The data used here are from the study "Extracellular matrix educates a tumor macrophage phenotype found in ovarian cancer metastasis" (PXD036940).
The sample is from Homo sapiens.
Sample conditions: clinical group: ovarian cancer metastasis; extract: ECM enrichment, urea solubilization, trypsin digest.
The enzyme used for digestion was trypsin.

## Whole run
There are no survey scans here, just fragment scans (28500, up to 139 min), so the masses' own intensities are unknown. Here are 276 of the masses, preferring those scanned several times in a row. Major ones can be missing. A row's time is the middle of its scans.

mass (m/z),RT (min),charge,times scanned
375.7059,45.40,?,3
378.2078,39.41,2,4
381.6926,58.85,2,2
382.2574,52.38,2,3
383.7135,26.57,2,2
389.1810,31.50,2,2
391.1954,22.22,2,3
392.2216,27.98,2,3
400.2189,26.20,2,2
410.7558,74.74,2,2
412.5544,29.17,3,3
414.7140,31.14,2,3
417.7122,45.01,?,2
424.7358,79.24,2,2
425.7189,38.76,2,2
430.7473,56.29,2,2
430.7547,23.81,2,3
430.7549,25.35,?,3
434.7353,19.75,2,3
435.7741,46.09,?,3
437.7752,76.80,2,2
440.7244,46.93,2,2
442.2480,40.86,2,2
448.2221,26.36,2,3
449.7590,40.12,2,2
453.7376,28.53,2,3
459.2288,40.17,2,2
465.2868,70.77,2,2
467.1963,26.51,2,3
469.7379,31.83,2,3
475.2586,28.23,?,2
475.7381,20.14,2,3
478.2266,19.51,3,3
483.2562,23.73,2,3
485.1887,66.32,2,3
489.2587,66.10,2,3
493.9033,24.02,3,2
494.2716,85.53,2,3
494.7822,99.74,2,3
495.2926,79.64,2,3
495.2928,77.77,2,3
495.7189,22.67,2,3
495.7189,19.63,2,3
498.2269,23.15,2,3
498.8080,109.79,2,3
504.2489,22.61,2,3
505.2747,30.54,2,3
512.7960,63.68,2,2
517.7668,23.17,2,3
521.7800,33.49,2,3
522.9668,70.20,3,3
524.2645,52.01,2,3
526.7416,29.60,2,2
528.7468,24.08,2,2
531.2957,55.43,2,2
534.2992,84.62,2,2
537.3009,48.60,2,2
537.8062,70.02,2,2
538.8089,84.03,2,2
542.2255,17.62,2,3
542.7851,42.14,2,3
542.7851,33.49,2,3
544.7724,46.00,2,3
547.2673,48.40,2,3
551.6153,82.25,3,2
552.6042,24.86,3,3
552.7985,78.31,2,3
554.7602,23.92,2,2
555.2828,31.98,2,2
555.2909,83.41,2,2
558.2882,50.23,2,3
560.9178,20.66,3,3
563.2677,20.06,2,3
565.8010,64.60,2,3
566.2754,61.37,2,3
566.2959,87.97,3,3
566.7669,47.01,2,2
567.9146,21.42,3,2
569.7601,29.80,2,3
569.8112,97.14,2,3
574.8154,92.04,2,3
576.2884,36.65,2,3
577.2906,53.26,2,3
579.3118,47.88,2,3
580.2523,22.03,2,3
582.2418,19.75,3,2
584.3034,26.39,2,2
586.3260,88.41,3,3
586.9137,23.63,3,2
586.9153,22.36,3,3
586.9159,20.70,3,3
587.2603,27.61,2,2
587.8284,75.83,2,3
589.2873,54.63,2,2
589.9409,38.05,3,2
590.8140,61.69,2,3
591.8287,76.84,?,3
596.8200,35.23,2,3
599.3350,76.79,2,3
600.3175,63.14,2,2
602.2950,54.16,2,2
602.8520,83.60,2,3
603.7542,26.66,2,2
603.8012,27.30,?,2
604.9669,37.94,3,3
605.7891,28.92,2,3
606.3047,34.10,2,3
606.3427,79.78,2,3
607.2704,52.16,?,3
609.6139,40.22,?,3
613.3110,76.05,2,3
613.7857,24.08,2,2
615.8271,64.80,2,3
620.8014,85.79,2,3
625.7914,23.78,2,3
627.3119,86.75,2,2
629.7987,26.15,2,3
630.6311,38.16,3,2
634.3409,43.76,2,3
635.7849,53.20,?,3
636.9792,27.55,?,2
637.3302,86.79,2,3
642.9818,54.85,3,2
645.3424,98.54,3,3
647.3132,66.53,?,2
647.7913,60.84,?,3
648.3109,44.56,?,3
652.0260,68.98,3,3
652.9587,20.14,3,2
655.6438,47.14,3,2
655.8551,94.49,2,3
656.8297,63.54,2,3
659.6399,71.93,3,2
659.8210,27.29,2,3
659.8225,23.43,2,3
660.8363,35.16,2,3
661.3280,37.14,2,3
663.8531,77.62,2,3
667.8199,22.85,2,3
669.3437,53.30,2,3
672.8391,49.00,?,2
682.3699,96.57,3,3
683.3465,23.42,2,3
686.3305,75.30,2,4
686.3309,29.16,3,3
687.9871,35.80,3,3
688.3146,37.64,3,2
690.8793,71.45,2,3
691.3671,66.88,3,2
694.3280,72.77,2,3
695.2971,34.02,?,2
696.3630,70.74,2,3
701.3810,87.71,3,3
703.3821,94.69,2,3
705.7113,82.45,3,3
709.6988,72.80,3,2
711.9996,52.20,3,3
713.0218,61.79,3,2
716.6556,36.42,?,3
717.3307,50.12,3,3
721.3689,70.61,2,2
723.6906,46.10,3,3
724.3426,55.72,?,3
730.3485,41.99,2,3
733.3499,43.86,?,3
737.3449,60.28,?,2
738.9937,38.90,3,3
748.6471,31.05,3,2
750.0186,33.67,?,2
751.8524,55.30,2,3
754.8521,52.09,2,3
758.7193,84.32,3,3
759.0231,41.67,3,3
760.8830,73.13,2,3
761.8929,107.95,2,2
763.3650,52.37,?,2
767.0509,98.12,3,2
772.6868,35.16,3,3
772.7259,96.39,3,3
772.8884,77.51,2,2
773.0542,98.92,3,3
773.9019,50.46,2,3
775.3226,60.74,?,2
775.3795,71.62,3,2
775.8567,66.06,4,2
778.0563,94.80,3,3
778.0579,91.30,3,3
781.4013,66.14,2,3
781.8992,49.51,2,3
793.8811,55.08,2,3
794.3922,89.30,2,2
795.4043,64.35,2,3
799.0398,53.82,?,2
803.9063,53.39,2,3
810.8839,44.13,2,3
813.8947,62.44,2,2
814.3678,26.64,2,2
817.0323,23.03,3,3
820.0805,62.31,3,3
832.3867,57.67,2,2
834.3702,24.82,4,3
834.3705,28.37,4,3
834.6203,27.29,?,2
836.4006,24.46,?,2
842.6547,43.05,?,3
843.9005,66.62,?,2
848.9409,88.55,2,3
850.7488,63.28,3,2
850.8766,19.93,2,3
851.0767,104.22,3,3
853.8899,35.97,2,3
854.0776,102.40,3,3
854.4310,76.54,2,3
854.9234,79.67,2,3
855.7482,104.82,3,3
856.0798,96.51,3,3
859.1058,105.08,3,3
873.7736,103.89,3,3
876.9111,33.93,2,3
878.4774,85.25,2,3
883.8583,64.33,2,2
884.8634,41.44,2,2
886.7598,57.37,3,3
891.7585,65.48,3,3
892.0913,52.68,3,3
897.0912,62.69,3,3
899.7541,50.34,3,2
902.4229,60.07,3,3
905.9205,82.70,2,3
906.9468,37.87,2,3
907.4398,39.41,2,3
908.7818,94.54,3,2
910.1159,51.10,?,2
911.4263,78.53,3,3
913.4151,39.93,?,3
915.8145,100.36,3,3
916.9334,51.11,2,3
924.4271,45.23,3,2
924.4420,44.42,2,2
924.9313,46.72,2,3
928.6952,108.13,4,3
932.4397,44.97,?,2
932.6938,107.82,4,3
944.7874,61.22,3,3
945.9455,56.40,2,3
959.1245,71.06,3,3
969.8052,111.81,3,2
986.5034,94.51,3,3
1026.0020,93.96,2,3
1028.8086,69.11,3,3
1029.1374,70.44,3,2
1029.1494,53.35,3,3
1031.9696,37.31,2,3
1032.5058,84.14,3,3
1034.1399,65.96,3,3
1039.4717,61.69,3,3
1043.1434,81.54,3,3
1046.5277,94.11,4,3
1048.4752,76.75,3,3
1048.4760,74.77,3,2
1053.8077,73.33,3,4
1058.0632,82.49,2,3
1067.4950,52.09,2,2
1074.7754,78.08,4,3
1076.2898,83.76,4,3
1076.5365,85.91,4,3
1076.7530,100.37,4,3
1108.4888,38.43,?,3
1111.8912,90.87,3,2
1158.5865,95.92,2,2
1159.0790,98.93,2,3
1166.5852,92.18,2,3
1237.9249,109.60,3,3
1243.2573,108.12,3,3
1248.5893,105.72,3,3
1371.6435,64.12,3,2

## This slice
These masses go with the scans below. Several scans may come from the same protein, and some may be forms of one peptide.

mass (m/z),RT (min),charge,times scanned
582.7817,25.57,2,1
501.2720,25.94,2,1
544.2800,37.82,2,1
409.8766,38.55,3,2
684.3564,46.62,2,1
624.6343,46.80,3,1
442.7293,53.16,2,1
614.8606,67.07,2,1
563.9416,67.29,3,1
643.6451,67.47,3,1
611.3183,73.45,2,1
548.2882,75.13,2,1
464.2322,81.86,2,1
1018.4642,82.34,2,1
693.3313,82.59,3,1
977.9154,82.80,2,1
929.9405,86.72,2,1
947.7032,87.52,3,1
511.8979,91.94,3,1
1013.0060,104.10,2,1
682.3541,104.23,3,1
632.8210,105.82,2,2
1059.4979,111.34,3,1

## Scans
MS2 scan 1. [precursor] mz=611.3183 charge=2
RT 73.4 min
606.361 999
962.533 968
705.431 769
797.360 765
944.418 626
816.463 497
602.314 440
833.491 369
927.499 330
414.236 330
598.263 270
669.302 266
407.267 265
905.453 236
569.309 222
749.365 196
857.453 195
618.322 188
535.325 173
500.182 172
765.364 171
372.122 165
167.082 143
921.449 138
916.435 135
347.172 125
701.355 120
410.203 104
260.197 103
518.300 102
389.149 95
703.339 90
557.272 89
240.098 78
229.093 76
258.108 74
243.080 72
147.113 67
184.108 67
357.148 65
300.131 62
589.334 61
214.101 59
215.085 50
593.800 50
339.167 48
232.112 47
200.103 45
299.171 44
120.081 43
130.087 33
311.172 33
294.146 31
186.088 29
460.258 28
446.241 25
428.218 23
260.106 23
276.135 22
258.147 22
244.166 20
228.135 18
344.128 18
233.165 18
Match: QMEQVAQFLK
Reliability: 99%
Identified fragments: 120.081 Imm-F, 130.087 y1-NH3, 147.113 y1, 200.103 internal AQ, 228.135 internal QV, 232.112 a2, 240.098 internal EQ-H2O, 243.080 b2-NH3, 258.108 internal EQ, 260.106 b2, 260.197 y2, 276.135 internal QF, 299.171 internal QVA, 347.172 internal AQF, 372.122 b3-NH3, 389.149 b3, 407.267 y3, 428.218 internal EQVA, 446.241 internal VAQF, 460.258 internal AQFL, 500.182 b4-NH3, 518.300 y4-NH3, 535.325 y4, 589.334 y5-NH3, 598.263 b5-H2O, 602.314 parent-H2O++, 606.361 y5, 669.302 b6-H2O, 705.431 y6, 797.360 b7-H2O, 816.463 y7-NH3, 833.491 y7, 962.533 y8

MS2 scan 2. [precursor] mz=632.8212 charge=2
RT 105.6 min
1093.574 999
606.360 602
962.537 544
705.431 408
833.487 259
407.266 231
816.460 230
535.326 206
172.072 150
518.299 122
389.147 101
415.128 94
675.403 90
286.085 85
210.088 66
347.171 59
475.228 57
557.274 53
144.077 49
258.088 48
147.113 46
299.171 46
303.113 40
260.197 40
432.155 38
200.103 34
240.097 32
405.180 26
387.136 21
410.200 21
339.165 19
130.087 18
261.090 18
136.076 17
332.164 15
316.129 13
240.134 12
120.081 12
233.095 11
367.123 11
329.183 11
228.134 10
Against scan 1, this peptide measures about 43.01 Da heavier. Shared peaks include that scan's y1, y2, y3, y4, y5, y6, y7 and y8. Moved by the same mass: that scan's b2 to 303.113, b3 to 432.155.
Match: [+43.0058]-QMEQVAQFLK
Reliability: 85%
Identified fragments: 120.081 Imm-F, 130.087 y1-NH3, 144.077 a1, 147.113 y1, 172.072 b1, 200.103 internal AQ, 228.134 internal QV, 233.095 internal ME-CO, 260.197 y2, 261.090 internal ME, 286.085 b2-NH3, 299.171 internal QVA, 303.113 b2, 347.171 internal AQF, 389.147 internal MEQ, 407.266 y3, 415.128 b3-NH3, 432.155 b3, 518.299 y4-NH3, 535.326 y4, 606.360 y5, 705.431 y6, 816.460 y7-NH3, 833.487 y7, 962.537 y8, 1093.574 y9

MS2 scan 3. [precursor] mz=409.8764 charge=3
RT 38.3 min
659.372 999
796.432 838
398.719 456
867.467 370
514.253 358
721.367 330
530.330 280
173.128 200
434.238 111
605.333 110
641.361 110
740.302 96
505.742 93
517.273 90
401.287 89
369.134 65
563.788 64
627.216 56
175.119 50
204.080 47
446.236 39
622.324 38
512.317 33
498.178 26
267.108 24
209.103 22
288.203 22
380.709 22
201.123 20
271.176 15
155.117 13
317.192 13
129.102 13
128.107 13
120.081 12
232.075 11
Match: TVC[+57.0215]AHEELLR
Reliability: 99%
Identified fragments: 173.128 a2, 175.119 y1, 201.123 b2, 204.080 internal C[+57.0215]A-CO, 209.103 internal AH, 232.075 internal C[+57.0215]A, 267.108 internal HE, 271.176 y2-NH3, 288.203 y2, 369.134 internal C[+57.0215]AH, 398.719 y6++, 401.287 y3, 434.238 y7++, 498.178 internal C[+57.0215]AHE, 505.742 y8-NH3++, 512.317 y4-H2O, 514.253 y8++, 530.330 y4, 563.788 y9++, 641.361 y5-H2O, 659.372 y5, 796.432 y6, 867.467 y7

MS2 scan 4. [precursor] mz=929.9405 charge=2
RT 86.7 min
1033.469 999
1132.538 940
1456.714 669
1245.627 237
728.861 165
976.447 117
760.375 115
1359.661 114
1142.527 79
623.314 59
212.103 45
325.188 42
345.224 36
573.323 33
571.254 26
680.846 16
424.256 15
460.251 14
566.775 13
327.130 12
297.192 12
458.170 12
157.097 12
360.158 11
Match: [+43.0058]-IMDPNIVGSEHYDVAR
Reliability: 85%
Identified fragments: 157.097 b1, 212.103 internal PN, 325.188 internal PNI, 327.130 internal DPN, 345.224 y3, 424.256 internal PNIV, 458.170 internal MDPN, 460.251 y4, 566.775 y10++, 623.314 y5, 728.861 y13++, 760.375 y6, 976.447 y8, 1033.469 y9, 1132.538 y10, 1245.627 y11, 1359.661 y12, 1456.714 y13

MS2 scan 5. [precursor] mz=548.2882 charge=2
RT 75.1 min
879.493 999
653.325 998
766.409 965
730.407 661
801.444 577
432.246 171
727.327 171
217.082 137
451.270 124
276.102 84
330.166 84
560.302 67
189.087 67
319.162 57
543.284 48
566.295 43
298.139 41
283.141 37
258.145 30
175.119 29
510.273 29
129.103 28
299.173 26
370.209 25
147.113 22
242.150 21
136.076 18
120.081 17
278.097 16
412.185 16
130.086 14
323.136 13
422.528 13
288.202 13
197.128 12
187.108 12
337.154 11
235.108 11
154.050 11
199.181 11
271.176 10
Match: SELLSDYIR
Reliability: 99%
Identified fragments: 136.076 Imm-Y, 175.119 y1, 189.087 a2, 217.082 b2, 271.176 y2-NH3, 288.202 y2, 330.166 b3, 451.270 y3, 566.295 y4, 653.325 y5, 766.409 y6, 879.493 y7

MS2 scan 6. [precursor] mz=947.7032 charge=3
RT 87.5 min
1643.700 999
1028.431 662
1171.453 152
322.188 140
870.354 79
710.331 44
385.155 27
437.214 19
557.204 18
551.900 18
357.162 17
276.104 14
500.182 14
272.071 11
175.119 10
Match: C[+39.9949]GALDGPC[+57.0215]SC[+57.0215]HPTC[+57.0215]SGLGTC[+57.0215]C[+57.0215]LDFR
Reliability: 40%
Identified fragments: 175.119 y1, 272.071 b3, 322.188 y2, 357.162 a4, 385.155 b4, 437.214 y3, 500.182 b5, 557.204 b6, 710.331 y5, 870.354 y6, 1028.431 y8, 1643.700 y14

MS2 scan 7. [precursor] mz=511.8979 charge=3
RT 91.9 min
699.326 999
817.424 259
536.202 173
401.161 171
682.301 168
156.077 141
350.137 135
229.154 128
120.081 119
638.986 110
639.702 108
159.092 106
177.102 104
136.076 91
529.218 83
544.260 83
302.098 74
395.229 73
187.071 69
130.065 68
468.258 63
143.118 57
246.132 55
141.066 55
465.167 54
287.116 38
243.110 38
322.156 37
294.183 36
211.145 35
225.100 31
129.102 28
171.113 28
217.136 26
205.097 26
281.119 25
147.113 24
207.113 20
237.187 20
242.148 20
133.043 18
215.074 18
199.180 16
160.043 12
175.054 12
Match: ADGEYWLGLQNMH
Reliability: 99%
Identified fragments: 136.076 Imm-Y, 143.118 internal LG-CO, 156.077 y1, 159.092 Imm-W, 171.113 internal LG, 187.071 b2, 242.148 internal LQ, 243.110 internal QN, 287.116 y2, 302.098 internal DGE, 350.137 internal GEY, 401.161 y3, 529.218 y4, 536.202 b5, 682.301 y6-NH3, 699.326 y6

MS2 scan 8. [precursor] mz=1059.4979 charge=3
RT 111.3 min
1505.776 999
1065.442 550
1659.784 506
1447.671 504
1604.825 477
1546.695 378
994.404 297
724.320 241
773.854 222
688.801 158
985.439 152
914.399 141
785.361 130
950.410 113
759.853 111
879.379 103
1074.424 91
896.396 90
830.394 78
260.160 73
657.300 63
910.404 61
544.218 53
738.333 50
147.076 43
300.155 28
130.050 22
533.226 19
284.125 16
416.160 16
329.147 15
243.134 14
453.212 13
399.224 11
Match: APDAGGC[+57.0215]LHADPDLGVLC[+57.0215]PTGC[+57.0215]QLQEALLQ
Reliability: 90%
Identified fragments: 130.050 y1-NH3, 147.076 y1, 243.134 y2-NH3, 260.160 y2, 284.125 b3, 329.147 internal QEA, 416.160 internal C[+57.0215]PTG, 533.226 b11++, 544.218 internal PTGC[+57.0215]Q, 657.300 internal PTGC[+57.0215]QL, 724.320 b15++, 773.854 b16++, 830.394 b17++, 879.379 b9, 910.404 b18++, 950.410 b10, 1065.442 b11, 1546.695 b16, 1659.784 b17

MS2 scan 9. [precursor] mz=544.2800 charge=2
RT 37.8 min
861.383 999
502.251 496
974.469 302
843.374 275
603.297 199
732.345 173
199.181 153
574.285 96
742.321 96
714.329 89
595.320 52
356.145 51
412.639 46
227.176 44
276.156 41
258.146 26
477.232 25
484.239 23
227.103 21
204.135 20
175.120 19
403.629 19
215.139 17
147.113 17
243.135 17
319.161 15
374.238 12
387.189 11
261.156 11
Match: LLEETPEEK
Reliability: 99%
Identified fragments: 147.113 y1, 199.181 a2, 215.139 internal LE-CO, 227.103 internal PE, 227.176 b2, 243.135 internal LE, 258.146 y2-H2O, 276.156 y2, 356.145 internal PEE, 387.189 y3-H2O, 484.239 y4-H2O, 502.251 y4, 603.297 y5, 714.329 y6-H2O, 732.345 y6, 843.374 y7-H2O, 861.383 y7, 974.469 y8

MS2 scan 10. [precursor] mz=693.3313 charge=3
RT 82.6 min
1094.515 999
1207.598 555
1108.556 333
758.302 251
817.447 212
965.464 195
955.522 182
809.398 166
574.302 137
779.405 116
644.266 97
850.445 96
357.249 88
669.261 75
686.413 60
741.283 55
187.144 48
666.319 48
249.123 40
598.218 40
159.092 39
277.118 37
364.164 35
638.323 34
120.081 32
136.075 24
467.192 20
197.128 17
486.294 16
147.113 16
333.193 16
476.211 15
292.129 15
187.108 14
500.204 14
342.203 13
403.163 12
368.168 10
Match: VDTVNHLADELINSGHSDAA
Reliability: 90%
Identified fragments: 187.108 a2, 500.204 y5, 638.323 a6, 644.266 y7, 666.319 b6, 741.283 y8-NH3, 758.302 y8, 779.405 b7, 850.445 b8, 965.464 b9, 1094.515 b10, 1207.598 b11

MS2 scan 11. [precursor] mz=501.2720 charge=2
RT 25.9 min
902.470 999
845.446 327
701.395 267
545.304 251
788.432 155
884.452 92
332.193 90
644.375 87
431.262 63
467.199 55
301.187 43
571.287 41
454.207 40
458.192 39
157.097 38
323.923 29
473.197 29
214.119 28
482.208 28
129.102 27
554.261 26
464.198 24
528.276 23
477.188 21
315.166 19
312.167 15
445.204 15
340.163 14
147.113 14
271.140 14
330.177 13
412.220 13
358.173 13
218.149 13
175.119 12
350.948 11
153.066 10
Match: VGGSGVNVNAK
Reliability: 99%
Identified fragments: 129.102 a2, 147.113 y1, 157.097 b2, 214.119 b3, 218.149 y2, 271.140 internal GVN, 315.166 y3-NH3, 330.177 a5, 332.193 y3, 340.163 b5-H2O, 358.173 b5, 431.262 y4, 528.276 y5-NH3, 545.304 y5, 554.261 b7-NH3, 571.287 b7, 644.375 y6, 701.395 y7, 788.432 y8, 845.446 y9, 884.452 y10-H2O, 902.470 y10

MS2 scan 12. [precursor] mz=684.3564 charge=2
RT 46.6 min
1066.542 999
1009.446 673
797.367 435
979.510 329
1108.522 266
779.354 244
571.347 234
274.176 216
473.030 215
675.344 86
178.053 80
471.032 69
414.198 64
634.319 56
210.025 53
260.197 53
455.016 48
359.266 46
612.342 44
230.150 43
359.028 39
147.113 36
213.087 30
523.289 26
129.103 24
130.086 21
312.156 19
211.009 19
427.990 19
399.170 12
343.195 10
Match: unassigned

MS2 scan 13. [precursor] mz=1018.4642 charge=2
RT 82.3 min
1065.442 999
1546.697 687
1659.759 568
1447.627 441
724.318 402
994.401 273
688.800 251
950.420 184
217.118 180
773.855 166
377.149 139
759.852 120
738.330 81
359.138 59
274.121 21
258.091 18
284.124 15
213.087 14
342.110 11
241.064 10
Compared with scan 8, this peptide measures about 1140.56 Da lighter. Recurring here: that scan's b3, b10, b11, b15++, b16 and b16++.
Match: APDAGGC[+57.0215]LHADPDLGVLC[+57.0215]PT
Reliability: 90%
Identified fragments: 213.087 internal PD, 217.118 y2, 258.091 internal C[+57.0215]P, 274.121 internal C[+57.0215]L, 284.124 b3, 359.138 y3-H2O, 377.149 y3, 724.318 b15++, 773.855 b16++, 950.420 b10, 1065.442 b11, 1447.627 b15, 1546.697 b16

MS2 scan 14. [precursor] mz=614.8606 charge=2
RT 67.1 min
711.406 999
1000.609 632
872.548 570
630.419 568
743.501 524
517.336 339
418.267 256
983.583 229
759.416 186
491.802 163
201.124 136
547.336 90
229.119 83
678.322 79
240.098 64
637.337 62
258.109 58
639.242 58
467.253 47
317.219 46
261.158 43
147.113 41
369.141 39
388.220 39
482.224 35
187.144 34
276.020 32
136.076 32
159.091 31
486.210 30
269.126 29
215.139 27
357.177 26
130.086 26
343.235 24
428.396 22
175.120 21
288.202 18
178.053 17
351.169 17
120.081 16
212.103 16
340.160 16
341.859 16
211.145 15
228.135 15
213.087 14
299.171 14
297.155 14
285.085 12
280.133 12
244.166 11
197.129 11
Match: VEQEILVTGIK
Reliability: 99%
Identified fragments: 130.086 y1-NH3, 147.113 y1, 201.124 a2, 229.119 b2, 240.098 internal EQ-H2O, 258.109 internal EQ, 317.219 y3, 357.177 b3, 418.267 y4, 491.802 y9-H2O++, 517.336 y5, 630.419 y6, 743.501 y7, 872.548 y8, 983.583 y9-NH3, 1000.609 y9

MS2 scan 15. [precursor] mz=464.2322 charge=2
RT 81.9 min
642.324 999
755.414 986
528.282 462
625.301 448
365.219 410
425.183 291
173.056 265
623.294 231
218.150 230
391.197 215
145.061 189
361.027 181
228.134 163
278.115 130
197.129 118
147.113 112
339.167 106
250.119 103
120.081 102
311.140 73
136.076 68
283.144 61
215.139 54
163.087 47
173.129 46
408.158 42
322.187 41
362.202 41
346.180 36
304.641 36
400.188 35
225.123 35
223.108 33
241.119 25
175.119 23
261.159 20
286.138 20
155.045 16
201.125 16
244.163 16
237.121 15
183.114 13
Match: [+43.0058]-ELNYFAK
Reliability: 90%
Identified fragments: 120.081 Imm-F, 136.076 Imm-Y, 145.061 a1, 147.113 y1, 173.056 b1, 201.125 y2-NH3, 218.150 y2, 228.134 internal LN, 250.119 internal NY-CO, 278.115 internal NY, 283.144 internal YF-CO, 286.138 b2, 311.140 internal YF, 365.219 y3, 391.197 internal LNY, 400.188 b3, 425.183 internal NYF, 528.282 y4, 625.301 y5-NH3, 642.324 y5, 755.414 y6

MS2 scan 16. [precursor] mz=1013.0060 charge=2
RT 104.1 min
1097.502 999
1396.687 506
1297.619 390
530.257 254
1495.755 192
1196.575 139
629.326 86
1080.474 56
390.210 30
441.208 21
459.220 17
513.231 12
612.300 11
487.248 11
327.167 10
Match: [+43.0058]-TVTNAVVTVPAYFNDSQR
Reliability: 30%
Identified fragments: 327.167 b3-H2O, 390.210 y3, 441.208 b4-H2O, 459.220 b4, 513.231 b5-NH3, 530.257 b5, 612.300 b6-NH3, 629.326 b6, 1080.474 y9-NH3, 1097.502 y9, 1196.575 y10, 1297.619 y11, 1396.687 y12, 1495.755 y13

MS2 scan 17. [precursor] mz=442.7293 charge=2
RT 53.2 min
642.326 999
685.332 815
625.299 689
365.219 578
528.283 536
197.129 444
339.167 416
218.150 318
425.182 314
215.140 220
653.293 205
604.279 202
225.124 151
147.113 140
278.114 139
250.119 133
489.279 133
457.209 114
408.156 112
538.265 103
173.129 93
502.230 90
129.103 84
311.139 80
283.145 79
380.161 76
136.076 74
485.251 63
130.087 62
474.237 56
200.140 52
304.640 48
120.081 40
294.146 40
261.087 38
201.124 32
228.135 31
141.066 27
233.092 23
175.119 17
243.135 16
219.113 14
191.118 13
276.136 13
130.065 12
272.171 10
Against scan 15, this peptide measures about 43.01 Da lighter. The peaks in common include scan 15's y1, y2, y3, y4 and y5. Moved by the same mass: that scan's b2 to 243.135.
Match: ELNYFAK
Reliability: 98%
Identified fragments: 120.081 Imm-F, 129.103 y1-H2O, 130.087 y1-NH3, 136.076 Imm-Y, 147.113 y1, 191.118 internal FA-CO, 200.140 y2-H2O, 201.124 y2-NH3, 215.140 a2, 218.150 y2, 219.113 internal FA, 225.124 b2-H2O, 228.135 internal LN, 243.135 b2, 250.119 internal NY-CO, 278.114 internal NY, 283.145 internal YF-CO, 311.139 internal YF, 339.167 b3-H2O, 365.219 y3, 425.182 internal NYF, 502.230 b4-H2O, 528.283 y4, 538.265 internal LNYF, 625.299 y5-NH3, 642.326 y5

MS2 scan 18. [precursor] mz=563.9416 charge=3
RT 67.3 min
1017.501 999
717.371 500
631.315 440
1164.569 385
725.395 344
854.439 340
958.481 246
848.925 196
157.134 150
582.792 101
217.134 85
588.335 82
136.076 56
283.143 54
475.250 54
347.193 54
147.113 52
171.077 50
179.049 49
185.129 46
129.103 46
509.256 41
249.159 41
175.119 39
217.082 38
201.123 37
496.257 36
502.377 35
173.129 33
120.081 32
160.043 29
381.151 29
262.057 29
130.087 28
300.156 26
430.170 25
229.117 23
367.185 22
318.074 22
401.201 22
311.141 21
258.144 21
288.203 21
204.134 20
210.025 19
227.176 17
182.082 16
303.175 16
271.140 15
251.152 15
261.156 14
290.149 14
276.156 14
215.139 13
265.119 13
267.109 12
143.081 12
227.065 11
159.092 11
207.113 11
Match: ALDEPFYEHLQAEK
Reliability: 99%
Identified fragments: 120.081 Imm-F, 129.103 y1-H2O, 130.087 y1-NH3, 136.076 Imm-Y, 147.113 y1, 157.134 a2, 185.129 b2, 201.123 internal LD-CO, 229.117 internal LD, 251.152 internal HL, 258.144 y2-H2O, 267.109 internal EH, 276.156 y2, 283.143 internal FY-CO, 300.156 b3, 311.141 internal FY, 347.193 y3, 430.170 internal YEH, 475.250 y4, 509.256 y8++, 582.792 y9++, 588.335 y5, 631.315 y10++, 725.395 y6, 854.439 y7, 1017.501 y8, 1164.569 y9

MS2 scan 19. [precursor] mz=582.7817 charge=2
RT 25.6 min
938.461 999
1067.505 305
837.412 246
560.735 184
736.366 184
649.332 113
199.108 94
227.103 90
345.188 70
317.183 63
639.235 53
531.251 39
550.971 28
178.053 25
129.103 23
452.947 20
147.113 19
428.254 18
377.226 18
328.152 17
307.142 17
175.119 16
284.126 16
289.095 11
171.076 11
Match: PETTSTC[+57.0215]QLK
Reliability: 99%
Identified fragments: 129.103 y1-H2O, 147.113 y1, 199.108 a2, 227.103 b2, 289.095 internal C[+57.0215]Q, 328.152 b3, 649.332 y5, 736.366 y6, 837.412 y7, 938.461 y8, 1067.505 y9

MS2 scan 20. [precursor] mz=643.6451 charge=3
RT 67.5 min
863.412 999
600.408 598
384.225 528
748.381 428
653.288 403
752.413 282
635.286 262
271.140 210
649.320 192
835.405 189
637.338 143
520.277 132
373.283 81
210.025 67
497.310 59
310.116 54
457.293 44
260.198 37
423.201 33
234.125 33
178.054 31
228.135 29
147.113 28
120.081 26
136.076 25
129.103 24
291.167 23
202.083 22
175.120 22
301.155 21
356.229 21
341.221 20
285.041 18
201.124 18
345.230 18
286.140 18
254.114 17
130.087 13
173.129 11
Match: [+43.0058]-HELTEISNVDVETQSGK
Reliability: 85%
Identified fragments: 129.103 y1-H2O, 130.087 y1-NH3, 147.113 y1, 173.129 internal IS-CO, 201.124 internal IS, 202.083 internal SN, 291.167 y3, 310.116 b2, 423.201 b3, 520.277 y5, 635.286 b5-H2O, 649.320 y6, 653.288 b5, 748.381 y7, 835.405 b7-H2O, 863.412 y8

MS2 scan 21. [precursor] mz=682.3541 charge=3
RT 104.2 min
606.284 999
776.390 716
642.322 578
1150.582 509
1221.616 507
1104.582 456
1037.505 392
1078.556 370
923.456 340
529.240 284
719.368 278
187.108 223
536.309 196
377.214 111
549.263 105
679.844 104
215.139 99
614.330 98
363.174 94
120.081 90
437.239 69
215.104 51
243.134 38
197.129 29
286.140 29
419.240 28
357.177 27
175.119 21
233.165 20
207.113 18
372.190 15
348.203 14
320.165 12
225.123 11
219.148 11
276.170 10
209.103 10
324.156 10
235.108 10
Match: ELFSPLHALNFGIGGDTTR
Reliability: 99%
Identified fragments: 120.081 Imm-F, 175.119 y1, 207.113 internal FS-CO, 209.103 internal HA, 215.139 a2, 225.123 b2-H2O, 235.108 internal FS, 243.134 b2, 276.170 y2, 348.203 internal PLH, 372.190 b3-H2O, 377.214 y3, 419.240 internal PLHA, 549.263 y5, 606.284 y6, 679.844 y13++, 719.368 y7, 776.390 y8, 923.456 y9, 1037.505 y10, 1104.582 b10-H2O, 1150.582 y11, 1221.616 y12

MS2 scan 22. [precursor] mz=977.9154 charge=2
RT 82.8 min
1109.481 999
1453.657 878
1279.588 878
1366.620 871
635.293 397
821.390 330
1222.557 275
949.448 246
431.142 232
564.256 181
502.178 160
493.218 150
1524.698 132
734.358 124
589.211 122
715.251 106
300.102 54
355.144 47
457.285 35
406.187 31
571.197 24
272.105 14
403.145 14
Match: C[+39.9949]GVMASSGLC[+57.0215]QSVAASC[+57.0215]AR
Reliability: 70%
Identified fragments: 272.105 a3, 300.102 b3, 403.145 a4, 406.187 y3, 431.142 b4, 493.218 y4, 502.178 b5, 564.256 y5, 571.197 b6-H2O, 589.211 b6, 635.293 y6, 715.251 b8-H2O, 734.358 y7, 821.390 y8, 949.448 y9, 1109.481 y10, 1222.557 y11, 1279.588 y12, 1366.620 y13, 1453.657 y14, 1524.698 y15

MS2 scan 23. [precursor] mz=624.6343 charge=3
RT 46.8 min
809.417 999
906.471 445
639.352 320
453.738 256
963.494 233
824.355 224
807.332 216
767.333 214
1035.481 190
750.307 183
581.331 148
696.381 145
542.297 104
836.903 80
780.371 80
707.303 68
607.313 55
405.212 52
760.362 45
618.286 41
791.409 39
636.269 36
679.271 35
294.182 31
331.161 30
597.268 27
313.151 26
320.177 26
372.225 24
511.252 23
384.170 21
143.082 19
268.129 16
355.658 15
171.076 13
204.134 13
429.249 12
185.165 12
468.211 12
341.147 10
Match: VGPP[+15.9949]GSNGNP[+15.9949]GPP[+15.9949]GPPGPSGK
Reliability: 35%
Identified fragments: 143.082 internal P[+15.9949]G-CO, 171.076 internal P[+15.9949]G, 204.134 y2, 268.129 internal GPP[+15.9949], 320.177 y7++, 405.212 y9++, 453.738 y10++, 511.252 b6, 542.297 y6, 639.352 y7, 791.409 y9-H2O, 809.417 y9, 906.471 y10, 963.494 y11

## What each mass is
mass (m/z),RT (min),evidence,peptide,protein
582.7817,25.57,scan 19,PETTSTC[+57.0215]QLK,THSD4
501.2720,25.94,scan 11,VGGSGVNVNAK,AHNAK
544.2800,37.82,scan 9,LLEETPEEK,PAFAH1B2
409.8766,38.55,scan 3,TVC[+57.0215]AHEELLR,MFAP2
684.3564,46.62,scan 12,not assigned,-
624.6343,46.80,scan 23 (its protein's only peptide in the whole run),VGPP[+15.9949]GSNGNP[+15.9949]GPP[+15.9949]GPPGPSGK (only a guess),"COL2A1, if the peptide is right (rests on one peptide)"
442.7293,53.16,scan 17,ELNYFAK,PGK1
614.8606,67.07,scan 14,VEQEILVTGIK,ATP5F1B
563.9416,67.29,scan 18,ALDEPFYEHLQAEK,THBS2
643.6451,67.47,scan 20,[+43.0058]-HELTEISNVDVETQSGK,AHNAK
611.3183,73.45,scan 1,QMEQVAQFLK,TAGLN
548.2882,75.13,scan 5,SELLSDYIR,SNX2
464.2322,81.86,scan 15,[+43.0058]-ELNYFAK,PGK1
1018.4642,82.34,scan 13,APDAGGC[+57.0215]LHADPDLGVLC[+57.0215]PT,FGB
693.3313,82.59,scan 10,VDTVNHLADELINSGHSDAA,SPTBN1
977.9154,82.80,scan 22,C[+39.9949]GVMASSGLC[+57.0215]QSVAASC[+57.0215]AR (uncertain),"MFAP2, if the peptide is right"
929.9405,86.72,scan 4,[+43.0058]-IMDPNIVGSEHYDVAR,ATP5F1B
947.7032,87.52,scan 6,C[+39.9949]GALDGPC[+57.0215]SC[+57.0215]HPTC[+57.0215]SGLGTC[+57.0215]C[+57.0215]LDFR (only a guess),"SUSD2, if the peptide is right"
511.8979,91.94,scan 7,ADGEYWLGLQNMH,MFAP4
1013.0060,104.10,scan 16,[+43.0058]-TVTNAVVTVPAYFNDSQR (only a guess),"HSPA8, if the peptide is right"
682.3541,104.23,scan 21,ELFSPLHALNFGIGGDTTR,PAFAH1B2
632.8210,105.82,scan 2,[+43.0058]-QMEQVAQFLK,TAGLN
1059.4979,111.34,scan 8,APDAGGC[+57.0215]LHADPDLGVLC[+57.0215]PTGC[+57.0215]QLQEALLQ,FGB

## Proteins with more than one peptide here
- Scans 4 and 14: 2 peptides of ATP synthase F(1) complex subunit beta, mitochondrial (ATP5F1B, P06576). These scans cover residues 178-188 and 407-422 of its 529 residues.
- Scans 8 and 13: 2 peptides of Fibrinogen beta chain (FGB, P02675). These scans cover residues 89-118 of its 491 residues.
- Scans 9 and 21: 2 peptides of Platelet-activating factor acetylhydrolase IB subunit alpha2 (PAFAH1B2, P68402). These scans cover residues 61-79 and 216-224 of its 229 residues.
- Scans 11 and 20: 2 peptides of Neuroblast differentiation-associated protein AHNAK (AHNAK, Q09666). These scans cover residues 187-203 and 253-263 of its 5890 residues.